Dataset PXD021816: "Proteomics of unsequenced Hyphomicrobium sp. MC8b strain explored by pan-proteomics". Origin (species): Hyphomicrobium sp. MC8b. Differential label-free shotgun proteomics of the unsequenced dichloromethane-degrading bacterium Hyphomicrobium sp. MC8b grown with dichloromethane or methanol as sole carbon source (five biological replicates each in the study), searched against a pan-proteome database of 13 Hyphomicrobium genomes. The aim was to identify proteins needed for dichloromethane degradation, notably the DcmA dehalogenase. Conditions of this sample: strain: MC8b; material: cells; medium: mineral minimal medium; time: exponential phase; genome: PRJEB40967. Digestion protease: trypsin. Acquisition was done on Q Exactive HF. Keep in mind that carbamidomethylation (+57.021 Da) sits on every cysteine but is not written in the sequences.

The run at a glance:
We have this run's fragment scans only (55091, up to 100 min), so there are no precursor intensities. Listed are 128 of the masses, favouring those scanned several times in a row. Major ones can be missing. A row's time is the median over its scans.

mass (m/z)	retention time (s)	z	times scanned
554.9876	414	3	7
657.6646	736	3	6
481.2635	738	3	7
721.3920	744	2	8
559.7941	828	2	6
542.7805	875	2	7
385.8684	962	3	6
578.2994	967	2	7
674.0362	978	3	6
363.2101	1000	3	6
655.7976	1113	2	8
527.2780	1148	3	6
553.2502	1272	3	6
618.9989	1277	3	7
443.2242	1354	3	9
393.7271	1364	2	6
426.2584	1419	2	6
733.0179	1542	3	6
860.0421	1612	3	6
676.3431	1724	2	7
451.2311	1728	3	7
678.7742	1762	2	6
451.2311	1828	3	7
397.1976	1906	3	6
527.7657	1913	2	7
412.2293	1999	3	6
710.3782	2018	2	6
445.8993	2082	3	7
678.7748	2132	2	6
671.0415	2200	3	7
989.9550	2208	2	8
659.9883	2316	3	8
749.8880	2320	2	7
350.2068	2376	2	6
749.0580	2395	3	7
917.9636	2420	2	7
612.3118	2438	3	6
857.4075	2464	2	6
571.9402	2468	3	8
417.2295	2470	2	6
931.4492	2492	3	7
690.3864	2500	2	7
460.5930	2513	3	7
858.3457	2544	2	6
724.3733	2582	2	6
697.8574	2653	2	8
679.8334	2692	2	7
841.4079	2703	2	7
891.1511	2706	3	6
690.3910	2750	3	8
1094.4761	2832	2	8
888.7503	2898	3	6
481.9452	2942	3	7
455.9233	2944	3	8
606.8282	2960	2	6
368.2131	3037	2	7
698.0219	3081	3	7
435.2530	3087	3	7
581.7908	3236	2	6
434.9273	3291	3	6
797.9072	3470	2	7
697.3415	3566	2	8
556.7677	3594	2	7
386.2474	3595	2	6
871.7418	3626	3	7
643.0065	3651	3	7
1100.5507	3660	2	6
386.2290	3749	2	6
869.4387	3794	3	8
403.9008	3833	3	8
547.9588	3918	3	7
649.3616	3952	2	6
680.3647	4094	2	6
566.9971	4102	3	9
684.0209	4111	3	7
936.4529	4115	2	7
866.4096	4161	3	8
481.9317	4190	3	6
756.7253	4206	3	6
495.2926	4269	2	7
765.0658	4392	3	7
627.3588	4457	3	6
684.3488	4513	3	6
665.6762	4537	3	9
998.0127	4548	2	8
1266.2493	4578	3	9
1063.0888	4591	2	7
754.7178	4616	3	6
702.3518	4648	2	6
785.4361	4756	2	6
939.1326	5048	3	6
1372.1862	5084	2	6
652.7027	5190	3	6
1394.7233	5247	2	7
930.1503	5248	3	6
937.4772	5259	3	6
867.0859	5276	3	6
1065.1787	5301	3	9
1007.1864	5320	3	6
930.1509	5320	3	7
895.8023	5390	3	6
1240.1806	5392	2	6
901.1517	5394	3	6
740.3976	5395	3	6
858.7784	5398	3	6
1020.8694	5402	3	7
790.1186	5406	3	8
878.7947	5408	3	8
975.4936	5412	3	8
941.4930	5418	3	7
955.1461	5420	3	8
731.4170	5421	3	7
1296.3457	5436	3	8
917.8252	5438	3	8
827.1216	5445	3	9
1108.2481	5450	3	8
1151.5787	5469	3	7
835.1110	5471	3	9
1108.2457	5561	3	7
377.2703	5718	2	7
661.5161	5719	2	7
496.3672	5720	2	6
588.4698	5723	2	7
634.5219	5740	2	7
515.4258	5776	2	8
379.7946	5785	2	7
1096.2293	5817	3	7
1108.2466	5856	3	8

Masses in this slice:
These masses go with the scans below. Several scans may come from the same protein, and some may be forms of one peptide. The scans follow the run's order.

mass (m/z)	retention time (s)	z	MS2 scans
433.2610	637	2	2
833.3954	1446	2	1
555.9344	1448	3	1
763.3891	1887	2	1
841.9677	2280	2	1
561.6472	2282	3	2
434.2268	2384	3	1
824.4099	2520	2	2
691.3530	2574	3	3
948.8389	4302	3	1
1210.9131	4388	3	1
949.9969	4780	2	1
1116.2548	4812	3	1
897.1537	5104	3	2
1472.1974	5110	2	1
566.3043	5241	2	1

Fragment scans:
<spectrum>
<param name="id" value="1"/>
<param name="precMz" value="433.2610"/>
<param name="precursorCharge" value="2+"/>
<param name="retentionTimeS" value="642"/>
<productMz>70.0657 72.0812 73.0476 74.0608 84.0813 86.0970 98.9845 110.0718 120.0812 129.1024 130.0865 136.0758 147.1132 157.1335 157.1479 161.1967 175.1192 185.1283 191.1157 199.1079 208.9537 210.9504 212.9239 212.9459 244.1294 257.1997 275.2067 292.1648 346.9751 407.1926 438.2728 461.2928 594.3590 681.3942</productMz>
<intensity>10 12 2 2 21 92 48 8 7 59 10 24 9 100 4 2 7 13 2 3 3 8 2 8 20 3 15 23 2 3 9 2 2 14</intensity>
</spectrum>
Assigned peaks: 157.1335 (a2+), 86.0970 (imm. L/I), 129.1024 (y1-H2O+), 136.0758 (imm. Y), 292.1648 (internal-YK), 84.0813 (imm. K-NH3), 244.1294 (internal-SGV), 275.2067 (y2+), 681.3942 (y6+), 185.1283 (b2+), 72.0812 (imm. V), 130.0865 (y1-NH3+), 147.1132 (y1+), 438.2728 (y3+), 257.1997 (y2-H2O+), 407.1926 (internal-SGVY), 594.3590 (y5+)
Potential peptides:
1) AISGVYKK - 98%
Protein: Methylmalonyl-CoA mutase (HYPDE_36393, N0BFS3, Hyphomicrobium denitrificans)

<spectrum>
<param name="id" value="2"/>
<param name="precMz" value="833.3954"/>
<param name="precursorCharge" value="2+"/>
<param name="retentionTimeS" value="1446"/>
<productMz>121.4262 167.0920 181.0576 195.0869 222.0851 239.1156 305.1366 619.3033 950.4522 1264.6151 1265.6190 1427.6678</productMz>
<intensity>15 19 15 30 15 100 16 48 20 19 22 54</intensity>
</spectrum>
Assigned peaks: 239.1156 (b2+), 1427.6678 (y11+), 1265.6190 (y10+ isotope), 950.4522 (y7+), 1264.6151 (y10+)
Potential peptides:
1) THYNLSPEEYREK - 90%
Protein: Predicted transcriptional regulator (SAMN04488557_1448, A0A1I7NBA5, Hyphomicrobium facile)

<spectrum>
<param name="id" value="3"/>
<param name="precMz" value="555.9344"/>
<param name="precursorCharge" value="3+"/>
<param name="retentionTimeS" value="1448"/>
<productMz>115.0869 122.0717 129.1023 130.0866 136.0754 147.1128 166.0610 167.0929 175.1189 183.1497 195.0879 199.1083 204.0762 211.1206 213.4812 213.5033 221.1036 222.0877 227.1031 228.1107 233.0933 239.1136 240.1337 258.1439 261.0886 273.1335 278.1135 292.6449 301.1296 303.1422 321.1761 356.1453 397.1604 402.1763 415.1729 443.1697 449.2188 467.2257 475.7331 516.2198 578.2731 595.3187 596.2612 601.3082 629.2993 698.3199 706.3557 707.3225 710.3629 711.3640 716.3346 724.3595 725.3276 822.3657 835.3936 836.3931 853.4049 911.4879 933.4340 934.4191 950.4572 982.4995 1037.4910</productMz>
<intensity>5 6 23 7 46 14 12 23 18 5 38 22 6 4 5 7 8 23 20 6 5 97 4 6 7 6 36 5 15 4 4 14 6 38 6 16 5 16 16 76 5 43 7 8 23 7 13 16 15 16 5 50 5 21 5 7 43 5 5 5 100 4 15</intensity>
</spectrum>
Assigned peaks: 950.4572 (y7+), 239.1136 (b2+), 516.2198 (b4+), 724.3595 (y5+), 136.0754 (imm. Y), 595.3187 (y4+), 853.4049 (y6+), 402.1763 (b3+), 278.1135 (internal-YN), 129.1023 (y1-H2O+), 629.2993 (b5+), 199.1083 (internal-PE-CO), 227.1031 (internal-PE), 475.7331 (y7++), 301.1296 (internal-HY), 1037.4910 (y8+), 356.1453 (internal-PEE), 147.1128 (y1+), 706.3557 (y5-H2O+), 601.3082 (a5+), 221.1036 (b2-H2O+), 698.3199 (b6-H2O+), 130.0866 (y1-NH3+), 258.1439 (y2-H2O+), 415.1729 (internal-HYN), 273.1335 (internal-HY-CO), 835.3936 (y6-H2O+), 933.4340 (y7-NH3+), 716.3346 (b6+), 211.1206 (a2+)
Potential peptides:
1) THYNLSPEEYREK - 99%
Protein: Predicted transcriptional regulator (SAMN04488557_1448, A0A1I7NBA5, Hyphomicrobium facile)

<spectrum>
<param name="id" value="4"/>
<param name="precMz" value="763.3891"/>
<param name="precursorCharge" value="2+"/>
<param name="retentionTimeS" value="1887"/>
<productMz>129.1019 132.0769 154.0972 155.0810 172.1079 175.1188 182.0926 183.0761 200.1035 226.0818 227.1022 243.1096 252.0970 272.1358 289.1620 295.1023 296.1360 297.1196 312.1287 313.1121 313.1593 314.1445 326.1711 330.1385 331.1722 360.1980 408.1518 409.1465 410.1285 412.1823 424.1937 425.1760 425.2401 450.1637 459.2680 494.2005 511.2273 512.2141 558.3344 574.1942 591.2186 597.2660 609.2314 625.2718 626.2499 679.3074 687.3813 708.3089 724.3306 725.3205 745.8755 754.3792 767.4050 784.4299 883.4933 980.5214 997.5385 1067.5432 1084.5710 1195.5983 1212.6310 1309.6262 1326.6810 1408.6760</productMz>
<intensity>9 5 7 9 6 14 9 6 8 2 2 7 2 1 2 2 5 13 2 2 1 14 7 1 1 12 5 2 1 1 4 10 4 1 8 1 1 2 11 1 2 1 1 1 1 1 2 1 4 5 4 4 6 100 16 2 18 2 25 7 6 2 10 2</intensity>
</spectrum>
Assigned peaks: 1084.5710 (y10+), 997.5385 (y9+), 883.4933 (y8+), 175.1188 (y1+), 314.1445 (b3+), 297.1196 (b3-NH3+), 360.1980 (y3+), 558.3344 (y5+), 425.1760 (b4-NH3+), 1326.6810 (y12+), 182.0926 (b2-H2O+), 459.2680 (y4+), 200.1035 (b2+), 243.1096 (internal-NQ), 1195.5983 (y11-NH3+), 326.1711 (internal-IPD), 172.1079 (a2+), 183.0761 (b2-NH3+), 1212.6310 (y11+), 296.1360 (b3-H2O+), 754.3792 (p-H2O++), 425.2401 (internal-IPDV), 424.1937 (b4-H2O+), 289.1620 (y2+), 312.1287 (internal-NQS-H2O), 512.2141 (b5-NH3+), 980.5214 (y9-NH3+), 1067.5432 (y10-NH3+), 330.1385 (internal-NQS), 626.2499 (b6-NH3+), 272.1358 (y2-NH3+), 625.2718 (b6-H2O+), 511.2273 (b5-H2O+)
Potential peptides:
1) QANQSNIPDVVANR - 98%

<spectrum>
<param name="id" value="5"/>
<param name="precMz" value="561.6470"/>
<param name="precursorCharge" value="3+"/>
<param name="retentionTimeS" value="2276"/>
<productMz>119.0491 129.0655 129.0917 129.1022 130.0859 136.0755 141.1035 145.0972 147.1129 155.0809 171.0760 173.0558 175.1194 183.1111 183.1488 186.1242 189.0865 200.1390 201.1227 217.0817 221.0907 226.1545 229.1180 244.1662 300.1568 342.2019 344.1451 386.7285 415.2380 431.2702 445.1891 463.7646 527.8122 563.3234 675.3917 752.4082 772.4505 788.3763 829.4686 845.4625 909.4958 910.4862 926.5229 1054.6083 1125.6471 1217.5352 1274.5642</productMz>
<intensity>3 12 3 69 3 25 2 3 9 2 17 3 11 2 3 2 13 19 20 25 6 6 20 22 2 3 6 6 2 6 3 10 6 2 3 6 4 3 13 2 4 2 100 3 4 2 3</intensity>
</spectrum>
Assigned peaks: 926.5229 (y9+), 217.0817 (b2+), 201.1227 (internal-DI-CO), 229.1180 (internal-DI), 200.1390 (internal-AK), 829.4686 (y8+), 189.0865 (a2+), 129.0655 (internal-AG), 175.1194 (y1+), 463.7646 (y9++), 344.1451 (internal-DID), 527.8122 (y10++), 226.1545 (internal-KP), 386.7285 (y7++), 431.2702 (y4+), 772.4505 (y7+), 1125.6471 (y11+), 909.4958 (y9-NH3+), 675.3917 (y6+), 342.2019 (internal-IDI), 445.1891 (b4+), 1054.6083 (y10+), 563.3234 (y11++), 155.0809 (internal-PG), 300.1568 (internal-DIA), 186.1242 (internal-GK), 415.2380 (y8++)
Potential peptides:
1) TDIDIAKPGPIMAGKR - 99%

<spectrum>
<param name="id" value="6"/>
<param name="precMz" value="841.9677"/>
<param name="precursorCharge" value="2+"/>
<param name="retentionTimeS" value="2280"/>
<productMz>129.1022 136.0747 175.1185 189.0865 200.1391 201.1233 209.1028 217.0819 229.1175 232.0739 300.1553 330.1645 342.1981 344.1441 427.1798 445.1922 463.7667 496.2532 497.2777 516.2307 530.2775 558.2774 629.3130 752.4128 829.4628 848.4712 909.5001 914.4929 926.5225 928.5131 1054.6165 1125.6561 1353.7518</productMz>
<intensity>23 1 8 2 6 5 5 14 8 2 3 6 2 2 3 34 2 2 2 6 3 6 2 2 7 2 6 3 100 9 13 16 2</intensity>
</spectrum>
Same neutral mass as scan 5, in a different charge state and at about the same time. The peaks in common include that scan's b2+, b4+, y1+, y8+, y9+, y9++, y10+ and y11+.
Assigned peaks: 926.5225 (y9+), 445.1922 (b4+), 1125.6561 (y11+), 217.0819 (b2+), 1054.6165 (y10+), 229.1175 (internal-DI), 175.1185 (y1+), 829.4628 (y8+), 330.1645 (b3+), 200.1391 (internal-AK), 909.5001 (y9-NH3+), 558.2774 (b5+), 201.1233 (internal-DI-CO), 300.1553 (internal-DIA), 530.2775 (a5+), 427.1798 (b4-H2O+), 1353.7518 (y13+), 189.0865 (a2+), 344.1441 (internal-DID), 463.7667 (y9++), 629.3130 (b6+), 496.2532 (b10-NH3++)
Potential peptides:
1) TDIDIAKPGPIMAGKR - 99%

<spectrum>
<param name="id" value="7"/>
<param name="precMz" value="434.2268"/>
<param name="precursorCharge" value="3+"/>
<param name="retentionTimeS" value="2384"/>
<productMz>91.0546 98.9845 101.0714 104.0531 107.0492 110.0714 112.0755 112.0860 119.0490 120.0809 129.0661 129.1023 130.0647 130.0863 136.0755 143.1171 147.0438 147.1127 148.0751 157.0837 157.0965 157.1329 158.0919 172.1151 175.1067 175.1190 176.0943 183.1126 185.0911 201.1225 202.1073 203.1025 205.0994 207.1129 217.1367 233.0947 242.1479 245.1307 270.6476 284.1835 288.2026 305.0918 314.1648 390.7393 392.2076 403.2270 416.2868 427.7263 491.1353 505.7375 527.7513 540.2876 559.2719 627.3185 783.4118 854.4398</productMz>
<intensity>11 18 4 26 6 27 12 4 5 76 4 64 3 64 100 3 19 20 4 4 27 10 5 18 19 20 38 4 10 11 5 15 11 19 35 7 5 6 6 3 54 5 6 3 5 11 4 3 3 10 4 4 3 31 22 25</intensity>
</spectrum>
Assigned peaks: 288.2026 (y2+), 627.3185 (y5+), 110.0714 (imm. H), 104.0531 (imm. M), 854.4398 (y8+), 783.4118 (y7+), 175.1190 (y1+), 175.1067 (a2+), 203.1025 (b2+), 403.2270 (y3+), 185.0911 (b2-H2O+), 270.6476 (y4++), 314.1648 (y5++), 242.1479 (internal-LAG), 392.2076 (y7++), 158.0919 (y1-NH3+), 540.2876 (y4+), 112.0860 (imm. R-NH3), 427.7263 (y8++)
Potential peptides:
1) TTMLAGVSHDLR - 99%
Protein: histidine kinase (SAMN04488557_0782, A0A1I7MYN9, Hyphomicrobium facile)

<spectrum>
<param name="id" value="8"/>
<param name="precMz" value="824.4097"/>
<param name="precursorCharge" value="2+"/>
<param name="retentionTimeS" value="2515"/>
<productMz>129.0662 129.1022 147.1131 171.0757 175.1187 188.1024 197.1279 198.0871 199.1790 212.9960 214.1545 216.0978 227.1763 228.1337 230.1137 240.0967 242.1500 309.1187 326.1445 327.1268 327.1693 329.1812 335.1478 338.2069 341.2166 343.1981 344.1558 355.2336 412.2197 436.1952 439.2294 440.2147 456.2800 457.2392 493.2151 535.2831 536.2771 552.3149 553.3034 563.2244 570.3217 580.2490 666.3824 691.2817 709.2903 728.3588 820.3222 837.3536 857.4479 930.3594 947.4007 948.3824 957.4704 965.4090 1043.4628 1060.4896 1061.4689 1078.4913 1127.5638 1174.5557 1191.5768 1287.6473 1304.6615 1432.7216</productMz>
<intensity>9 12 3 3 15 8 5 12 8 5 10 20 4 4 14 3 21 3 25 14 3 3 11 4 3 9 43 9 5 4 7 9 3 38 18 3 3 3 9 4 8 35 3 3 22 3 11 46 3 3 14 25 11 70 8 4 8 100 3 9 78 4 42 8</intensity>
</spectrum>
Assigned peaks: 1078.4913 (y9+), 1191.5768 (y10+), 965.4090 (y8+), 837.3536 (y7+), 344.1558 (b3+), 1304.6615 (y11+), 457.2392 (b4+), 580.2490 (y5+), 948.3824 (y8-NH3+), 326.1445 (b3-H2O+), 709.2903 (y6+), 242.1500 (internal-QL), 216.0978 (b2+), 493.2151 (y4+), 175.1187 (y1+), 947.4007 (y8-H2O+), 230.1137 (internal-TQ), 327.1268 (b3-NH3+), 198.0871 (b2-H2O+), 335.1478 (y2+), 820.3222 (y7-NH3+), 214.1545 (internal-QL-CO), 553.3034 (b5-NH3+), 1174.5557 (y10-NH3+), 440.2147 (b4-NH3+), 343.1981 (internal-TQL), 355.2336 (internal-QLL), 188.1024 (a2+), 199.1790 (internal-LL-CO), 570.3217 (b5+), 1432.7216 (y12+), 1061.4689 (y9-NH3+), 439.2294 (b4-H2O+), 563.2244 (y5-NH3+), 227.1763 (internal-LL), 1287.6473 (y11-NH3+), 436.1952 (y3+), 1060.4896 (y9-H2O+), 552.3149 (b5-H2O+), 456.2800 (internal-TQLL), 691.2817 (y6-H2O+), 666.3824 (b6-NH3+)
Potential peptides:
1) NTQLLLQQESGTCR - 99%
Protein: Methylmalonyl-CoA mutase (HYPDE_36393, N0BFS3, Hyphomicrobium denitrificans)

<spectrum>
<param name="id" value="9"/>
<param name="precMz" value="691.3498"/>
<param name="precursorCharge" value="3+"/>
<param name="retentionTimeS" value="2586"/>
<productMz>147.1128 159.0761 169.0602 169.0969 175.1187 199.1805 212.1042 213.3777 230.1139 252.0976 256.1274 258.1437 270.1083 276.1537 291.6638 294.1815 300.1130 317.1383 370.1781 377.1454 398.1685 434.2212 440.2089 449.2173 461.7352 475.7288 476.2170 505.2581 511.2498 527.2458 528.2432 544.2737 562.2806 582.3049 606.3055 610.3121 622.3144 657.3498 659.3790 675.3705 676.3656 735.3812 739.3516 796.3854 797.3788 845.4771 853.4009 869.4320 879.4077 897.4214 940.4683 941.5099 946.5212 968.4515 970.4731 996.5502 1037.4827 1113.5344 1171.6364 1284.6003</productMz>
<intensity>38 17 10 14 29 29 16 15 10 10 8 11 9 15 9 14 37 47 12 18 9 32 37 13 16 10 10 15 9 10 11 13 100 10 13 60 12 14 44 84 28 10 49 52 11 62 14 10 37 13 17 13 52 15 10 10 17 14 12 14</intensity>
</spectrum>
Against scan 3, this peptide measures about 406.25 Da heavier. Shared peaks include that scan's y1+, y6+, y7++ and y8+.
Assigned peaks: 610.3121 (b10++), 739.3516 (b12++), 147.1128 (y1+), 1037.4827 (y8+), 461.7352 (b7++), 276.1537 (y2+), 853.4009 (y6+), 258.1437 (y2-H2O+), 475.7288 (y7++)
Potential peptides:
1) HLRTHYNLSPEEYREK - 65%
Protein: Predicted transcriptional regulator (SAMN04488557_1448, A0A1I7NBA5, Hyphomicrobium facile), if the peptide is right

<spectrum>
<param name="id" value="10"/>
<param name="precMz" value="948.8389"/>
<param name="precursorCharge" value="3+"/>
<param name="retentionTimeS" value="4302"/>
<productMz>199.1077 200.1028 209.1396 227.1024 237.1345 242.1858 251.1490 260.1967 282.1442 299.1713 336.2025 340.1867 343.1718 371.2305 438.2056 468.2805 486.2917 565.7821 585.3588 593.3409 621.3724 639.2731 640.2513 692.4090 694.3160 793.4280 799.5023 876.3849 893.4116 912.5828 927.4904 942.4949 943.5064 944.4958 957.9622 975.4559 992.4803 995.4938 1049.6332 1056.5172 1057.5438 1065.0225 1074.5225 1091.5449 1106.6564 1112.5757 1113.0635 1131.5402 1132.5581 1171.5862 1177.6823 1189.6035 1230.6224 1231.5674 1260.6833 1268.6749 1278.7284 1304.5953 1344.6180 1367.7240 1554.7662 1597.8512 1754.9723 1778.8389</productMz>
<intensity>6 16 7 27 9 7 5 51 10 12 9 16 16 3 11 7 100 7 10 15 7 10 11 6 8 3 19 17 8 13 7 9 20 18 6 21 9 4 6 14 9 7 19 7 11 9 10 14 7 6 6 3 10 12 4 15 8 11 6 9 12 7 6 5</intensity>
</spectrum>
Assigned peaks: 486.2917 (y4+), 260.1967 (y2+), 227.1024 (internal-PE), 975.4559 (b9-NH3+), 1074.5225 (b10-NH3+), 876.3849 (b8-NH3+), 200.1028 (b2+), 340.1867 (internal-PEL), 1131.5402 (b11-NH3+), 912.5828 (y8+), 299.1713 (b3+), 438.2056 (b8-H2O++), 1106.6564 (y10+), 640.2513 (b6-NH3+), 585.3588 (y5+), 639.2731 (b6-H2O+), 282.1442 (b3-NH3+), 1230.6224 (b12-NH3+), 237.1345 (internal-VH), 336.2025 (internal-VHV), 992.4803 (b9+), 893.4116 (b8+), 1278.7284 (y12+), 1091.5449 (b10+), 565.7821 (b11-H2O++), 242.1858 (y2-H2O+), 1597.8512 (y15+), 468.2805 (y4-H2O+), 209.1396 (internal-VH-CO), 1065.0225 (b21-H2O++), 199.1077 (internal-PE-CO), 1049.6332 (y9+), 957.9622 (b19-H2O++), 1171.5862 (b23-NH3++), 1177.6823 (y11+), 251.1490 (internal-HL), 1778.8389 (b18-NH3+), 371.2305 (y3-H2O+)
Potential peptides:
1) QAVENDVHVVGVSTMTAGHLTLVPELK - 99%
Protein: Methylmalonyl-CoA mutase (HYPDE_36393, N0BFS3, Hyphomicrobium denitrificans)
Another precursor seems to contribute: ARDPLISFCEDYAALR [z=2] - 343.1718 (b3+), 593.3409 (y5+), 1304.5953 (b11+), 1344.6180 (y11+), 1554.7662 (y13+)

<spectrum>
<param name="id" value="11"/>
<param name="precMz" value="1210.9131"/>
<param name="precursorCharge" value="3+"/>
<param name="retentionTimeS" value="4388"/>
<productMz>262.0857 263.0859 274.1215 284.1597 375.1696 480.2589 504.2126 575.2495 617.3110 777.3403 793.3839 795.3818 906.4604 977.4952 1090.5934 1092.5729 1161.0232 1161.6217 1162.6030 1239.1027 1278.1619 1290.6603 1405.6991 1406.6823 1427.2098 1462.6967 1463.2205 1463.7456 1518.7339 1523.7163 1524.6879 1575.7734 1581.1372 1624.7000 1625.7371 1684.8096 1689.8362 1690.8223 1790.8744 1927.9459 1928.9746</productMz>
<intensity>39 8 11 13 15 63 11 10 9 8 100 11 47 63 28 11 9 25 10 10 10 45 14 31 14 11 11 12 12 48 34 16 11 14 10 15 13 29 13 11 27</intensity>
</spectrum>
Assigned peaks: 793.3839 (y7+), 480.2589 (y4+), 977.4952 (y9+), 906.4604 (y8+), 1290.6603 (y12+), 262.0857 (b2+), 1090.5934 (y10+), 1161.6217 (y11+), 1575.7734 (y15+), 375.1696 (b3+), 1405.6991 (y13+), 1790.8744 (y17+), 1689.8362 (y16+), 1518.7339 (y29-NH3++), 504.2126 (b4+), 274.1215 (internal-CL), 1927.9459 (y18+), 575.2495 (b5+), 1239.1027 (y23-NH3++), 1161.0232 (b22-NH3++), 777.3403 (b7+)
Potential peptides:
1) TCLEAMAATQGHTQSLHTNGLDEAIALPTDFSAR selected as M+3 - 90%
Protein: Methylmalonyl-CoA mutase (HYPDE_36393, N0BFS3, Hyphomicrobium denitrificans)

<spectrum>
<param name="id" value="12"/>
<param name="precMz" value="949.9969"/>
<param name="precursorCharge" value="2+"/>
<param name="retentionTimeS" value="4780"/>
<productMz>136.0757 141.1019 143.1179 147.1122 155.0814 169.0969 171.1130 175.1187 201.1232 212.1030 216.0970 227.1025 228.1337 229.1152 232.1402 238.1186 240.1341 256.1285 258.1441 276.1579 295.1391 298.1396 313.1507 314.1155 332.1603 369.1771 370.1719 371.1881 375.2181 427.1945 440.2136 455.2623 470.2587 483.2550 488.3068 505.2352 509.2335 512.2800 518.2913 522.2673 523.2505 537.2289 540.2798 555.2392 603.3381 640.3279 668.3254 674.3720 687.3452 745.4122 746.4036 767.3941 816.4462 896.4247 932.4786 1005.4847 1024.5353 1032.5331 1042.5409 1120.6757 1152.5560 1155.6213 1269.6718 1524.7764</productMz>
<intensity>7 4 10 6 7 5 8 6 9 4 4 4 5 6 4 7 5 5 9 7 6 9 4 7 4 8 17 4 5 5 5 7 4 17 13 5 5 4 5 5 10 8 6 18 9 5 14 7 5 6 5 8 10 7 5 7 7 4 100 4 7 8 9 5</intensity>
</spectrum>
Assigned peaks: 1042.5409 (y10+), 555.2392 (internal-PEAAAD), 483.2550 (internal-PGTNI), 370.1719 (internal-PGTN), 488.3068 (y4+), 816.4462 (y8+), 143.1179 (a2+), 1269.6718 (y12+), 258.1441 (y2-H2O+), 298.1396 (internal-PEA), 603.3381 (y5+), 369.1771 (internal-PEAA), 1155.6213 (y11+), 171.1130 (b2+), 276.1579 (y2+), 155.0814 (internal-GP), 674.3720 (y6+), 238.1186 (internal-PGT-H2O), 1024.5353 (y10-H2O+), 745.4122 (y7+), 147.1122 (y1+), 256.1285 (internal-PGT), 1524.7764 (b16+), 228.1337 (internal-NI), 375.2181 (y3+), 440.2136 (internal-PEAAA), 227.1025 (internal-PE), 212.1030 (internal-GPG), 216.0970 (internal-TN), 313.1507 (internal-GPGT)
Potential peptides:
1) AVFGPGTNIPEAAADLVEK - 99%
Protein: Methylmalonyl-CoA mutase (HYPDE_36393, N0BFS3, Hyphomicrobium denitrificans)
Another precursor seems to contribute: EMAAFAQFGSDLDAATQK [z=2] - 518.2913 (y5+), 746.4036 (y7+), 1005.4847 (y10+), 1152.5560 (y11+)

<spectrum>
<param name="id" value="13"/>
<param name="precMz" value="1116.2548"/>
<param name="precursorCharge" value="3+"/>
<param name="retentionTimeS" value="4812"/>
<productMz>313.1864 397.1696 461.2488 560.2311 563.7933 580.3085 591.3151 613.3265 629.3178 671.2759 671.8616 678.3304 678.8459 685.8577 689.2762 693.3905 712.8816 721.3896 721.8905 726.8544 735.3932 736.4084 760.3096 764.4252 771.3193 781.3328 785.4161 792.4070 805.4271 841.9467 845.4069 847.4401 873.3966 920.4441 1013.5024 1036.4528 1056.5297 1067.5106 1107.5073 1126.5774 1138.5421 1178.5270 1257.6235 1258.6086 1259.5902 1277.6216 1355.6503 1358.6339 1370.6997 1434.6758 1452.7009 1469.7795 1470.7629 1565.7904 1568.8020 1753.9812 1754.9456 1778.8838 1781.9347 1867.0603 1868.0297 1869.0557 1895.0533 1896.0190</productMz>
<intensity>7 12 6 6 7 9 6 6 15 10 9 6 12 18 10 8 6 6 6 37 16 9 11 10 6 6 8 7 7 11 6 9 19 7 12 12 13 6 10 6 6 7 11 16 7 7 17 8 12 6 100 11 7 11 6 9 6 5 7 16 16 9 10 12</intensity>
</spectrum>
Assigned peaks: none
Potential peptides: no reliable match

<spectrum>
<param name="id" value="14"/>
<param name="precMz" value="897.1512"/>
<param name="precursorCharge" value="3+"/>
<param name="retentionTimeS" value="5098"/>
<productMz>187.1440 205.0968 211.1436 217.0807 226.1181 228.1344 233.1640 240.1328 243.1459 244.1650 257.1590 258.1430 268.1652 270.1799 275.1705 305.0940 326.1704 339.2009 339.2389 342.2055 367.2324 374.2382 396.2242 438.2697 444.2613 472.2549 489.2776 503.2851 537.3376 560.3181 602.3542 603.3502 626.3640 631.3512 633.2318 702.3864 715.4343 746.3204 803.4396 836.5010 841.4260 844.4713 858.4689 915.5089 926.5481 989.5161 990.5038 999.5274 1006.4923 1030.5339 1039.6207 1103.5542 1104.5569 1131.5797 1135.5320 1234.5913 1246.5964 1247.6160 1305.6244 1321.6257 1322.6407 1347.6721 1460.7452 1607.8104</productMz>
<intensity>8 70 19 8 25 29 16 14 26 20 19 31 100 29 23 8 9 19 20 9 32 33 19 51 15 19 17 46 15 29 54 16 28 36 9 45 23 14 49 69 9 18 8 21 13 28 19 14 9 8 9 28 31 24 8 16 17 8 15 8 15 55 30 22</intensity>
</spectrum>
Assigned peaks: none
Potential peptides: none found

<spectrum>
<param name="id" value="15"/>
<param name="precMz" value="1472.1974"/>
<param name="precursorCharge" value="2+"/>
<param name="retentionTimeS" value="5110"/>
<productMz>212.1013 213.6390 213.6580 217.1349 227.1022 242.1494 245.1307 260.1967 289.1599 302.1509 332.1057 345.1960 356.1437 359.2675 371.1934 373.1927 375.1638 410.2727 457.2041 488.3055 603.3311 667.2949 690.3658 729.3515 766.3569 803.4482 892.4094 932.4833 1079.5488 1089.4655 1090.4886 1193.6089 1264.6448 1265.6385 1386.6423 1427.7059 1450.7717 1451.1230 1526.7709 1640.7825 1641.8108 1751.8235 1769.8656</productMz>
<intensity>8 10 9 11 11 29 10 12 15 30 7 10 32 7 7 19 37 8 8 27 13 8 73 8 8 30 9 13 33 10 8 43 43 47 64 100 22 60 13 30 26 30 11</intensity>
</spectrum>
Assigned peaks: 690.3658 (y6+), 1265.6385 (y11+ isotope), 1264.6448 (y11+), 1193.6089 (y10+), 1079.5488 (y9+), 803.4482 (y7+), 488.3055 (y4+), 932.4833 (y8+), 603.3311 (y5+), 260.1967 (y2+), 217.1349 (a2+), 245.1307 (b2+), 1090.4886 (y19-NH3++), 457.2041 (internal-DVQN), 332.1057 (internal-SDE), 359.2675 (y3+)
Potential peptides:
1) MLAALEDDDDVQNVFANFEISDEVLK selected as M+3 - 70%
2) MLAALEDDDDVQN[Deamidated]VFANFEISDEVLK selected as M+2 - 15%

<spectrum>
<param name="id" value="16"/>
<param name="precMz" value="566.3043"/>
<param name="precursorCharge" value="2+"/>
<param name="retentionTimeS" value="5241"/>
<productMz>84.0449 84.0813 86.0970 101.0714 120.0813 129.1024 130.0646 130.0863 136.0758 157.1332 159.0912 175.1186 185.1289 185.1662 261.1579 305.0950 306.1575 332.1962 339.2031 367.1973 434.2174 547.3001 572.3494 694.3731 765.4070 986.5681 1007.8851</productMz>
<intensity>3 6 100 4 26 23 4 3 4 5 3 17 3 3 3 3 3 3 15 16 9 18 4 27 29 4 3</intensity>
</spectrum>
Assigned peaks: 86.0970 (imm. L/I), 765.4070 (y6+), 694.3731 (y5+), 120.0813 (imm. F), 547.3001 (y4+), 175.1186 (y1+), 367.1973 (b4+), 339.2031 (a4+), 434.2174 (y3+), 157.1332 (internal-AL-CO), 101.0714 (imm. Q), 306.1575 (y2+), 332.1962 (internal-LAF), 84.0449 (a1+), 261.1579 (internal-FL), 185.1289 (internal-AL)
Potential peptides:
1) [Gln->pyro-Glu]-QAALAFLQMR - 99%
Protein: histidine kinase (SAMN04488557_0782, A0A1I7MYN9, Hyphomicrobium facile)

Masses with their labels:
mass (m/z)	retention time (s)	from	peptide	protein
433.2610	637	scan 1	AISGVYKK	Methylmalonyl-CoA mutase (N0BFS3)
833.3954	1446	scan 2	THYNLSPEEYREK	Predicted transcriptional regulator (A0A1I7NBA5)
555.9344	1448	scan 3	THYNLSPEEYREK	Predicted transcriptional regulator (A0A1I7NBA5)
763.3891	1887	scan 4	QANQSNIPDVVANR	-
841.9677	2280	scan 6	TDIDIAKPGPIMAGKR	-
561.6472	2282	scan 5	TDIDIAKPGPIMAGKR	-
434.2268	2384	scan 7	TTMLAGVSHDLR	histidine kinase (A0A1I7MYN9)
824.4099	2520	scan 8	NTQLLLQQESGTCR	Methylmalonyl-CoA mutase (N0BFS3)
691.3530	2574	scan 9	HLRTHYNLSPEEYREK (uncertain)	Predicted transcriptional regulator (A0A1I7NBA5), if the peptide is right
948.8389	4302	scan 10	QAVENDVHVVGVSTMTAGHLTLVPELK	Methylmalonyl-CoA mutase (N0BFS3)
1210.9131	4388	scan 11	TCLEAMAATQGHTQSLHTNGLDEAIALPTDFSAR selected as M+3	Methylmalonyl-CoA mutase (N0BFS3)
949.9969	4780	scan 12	AVFGPGTNIPEAAADLVEK	Methylmalonyl-CoA mutase (N0BFS3)
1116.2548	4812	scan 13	not assigned	-
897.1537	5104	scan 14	not assigned	-
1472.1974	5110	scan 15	MLAALEDDDDVQNVFANFEISDEVLK selected as M+3 (uncertain)	-
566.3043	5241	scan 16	[Gln->pyro-Glu]-QAALAFLQMR	histidine kinase (A0A1I7MYN9)

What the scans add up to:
- Scans 1, 8, 10, 11 and 12: 5 peptides of Methylmalonyl-CoA mutase (HYPDE_36393, N0BFS3, Hyphomicrobium denitrificans). These scans cover residues 343-376, 380-393, 554-561, 632-658 and 692-710 of its 724 residues.
- Scans 7 and 16: 2 peptides of histidine kinase (SAMN04488557_0782, A0A1I7MYN9, Hyphomicrobium facile). These scans cover residues 246-255 and 266-277 of its 470 residues.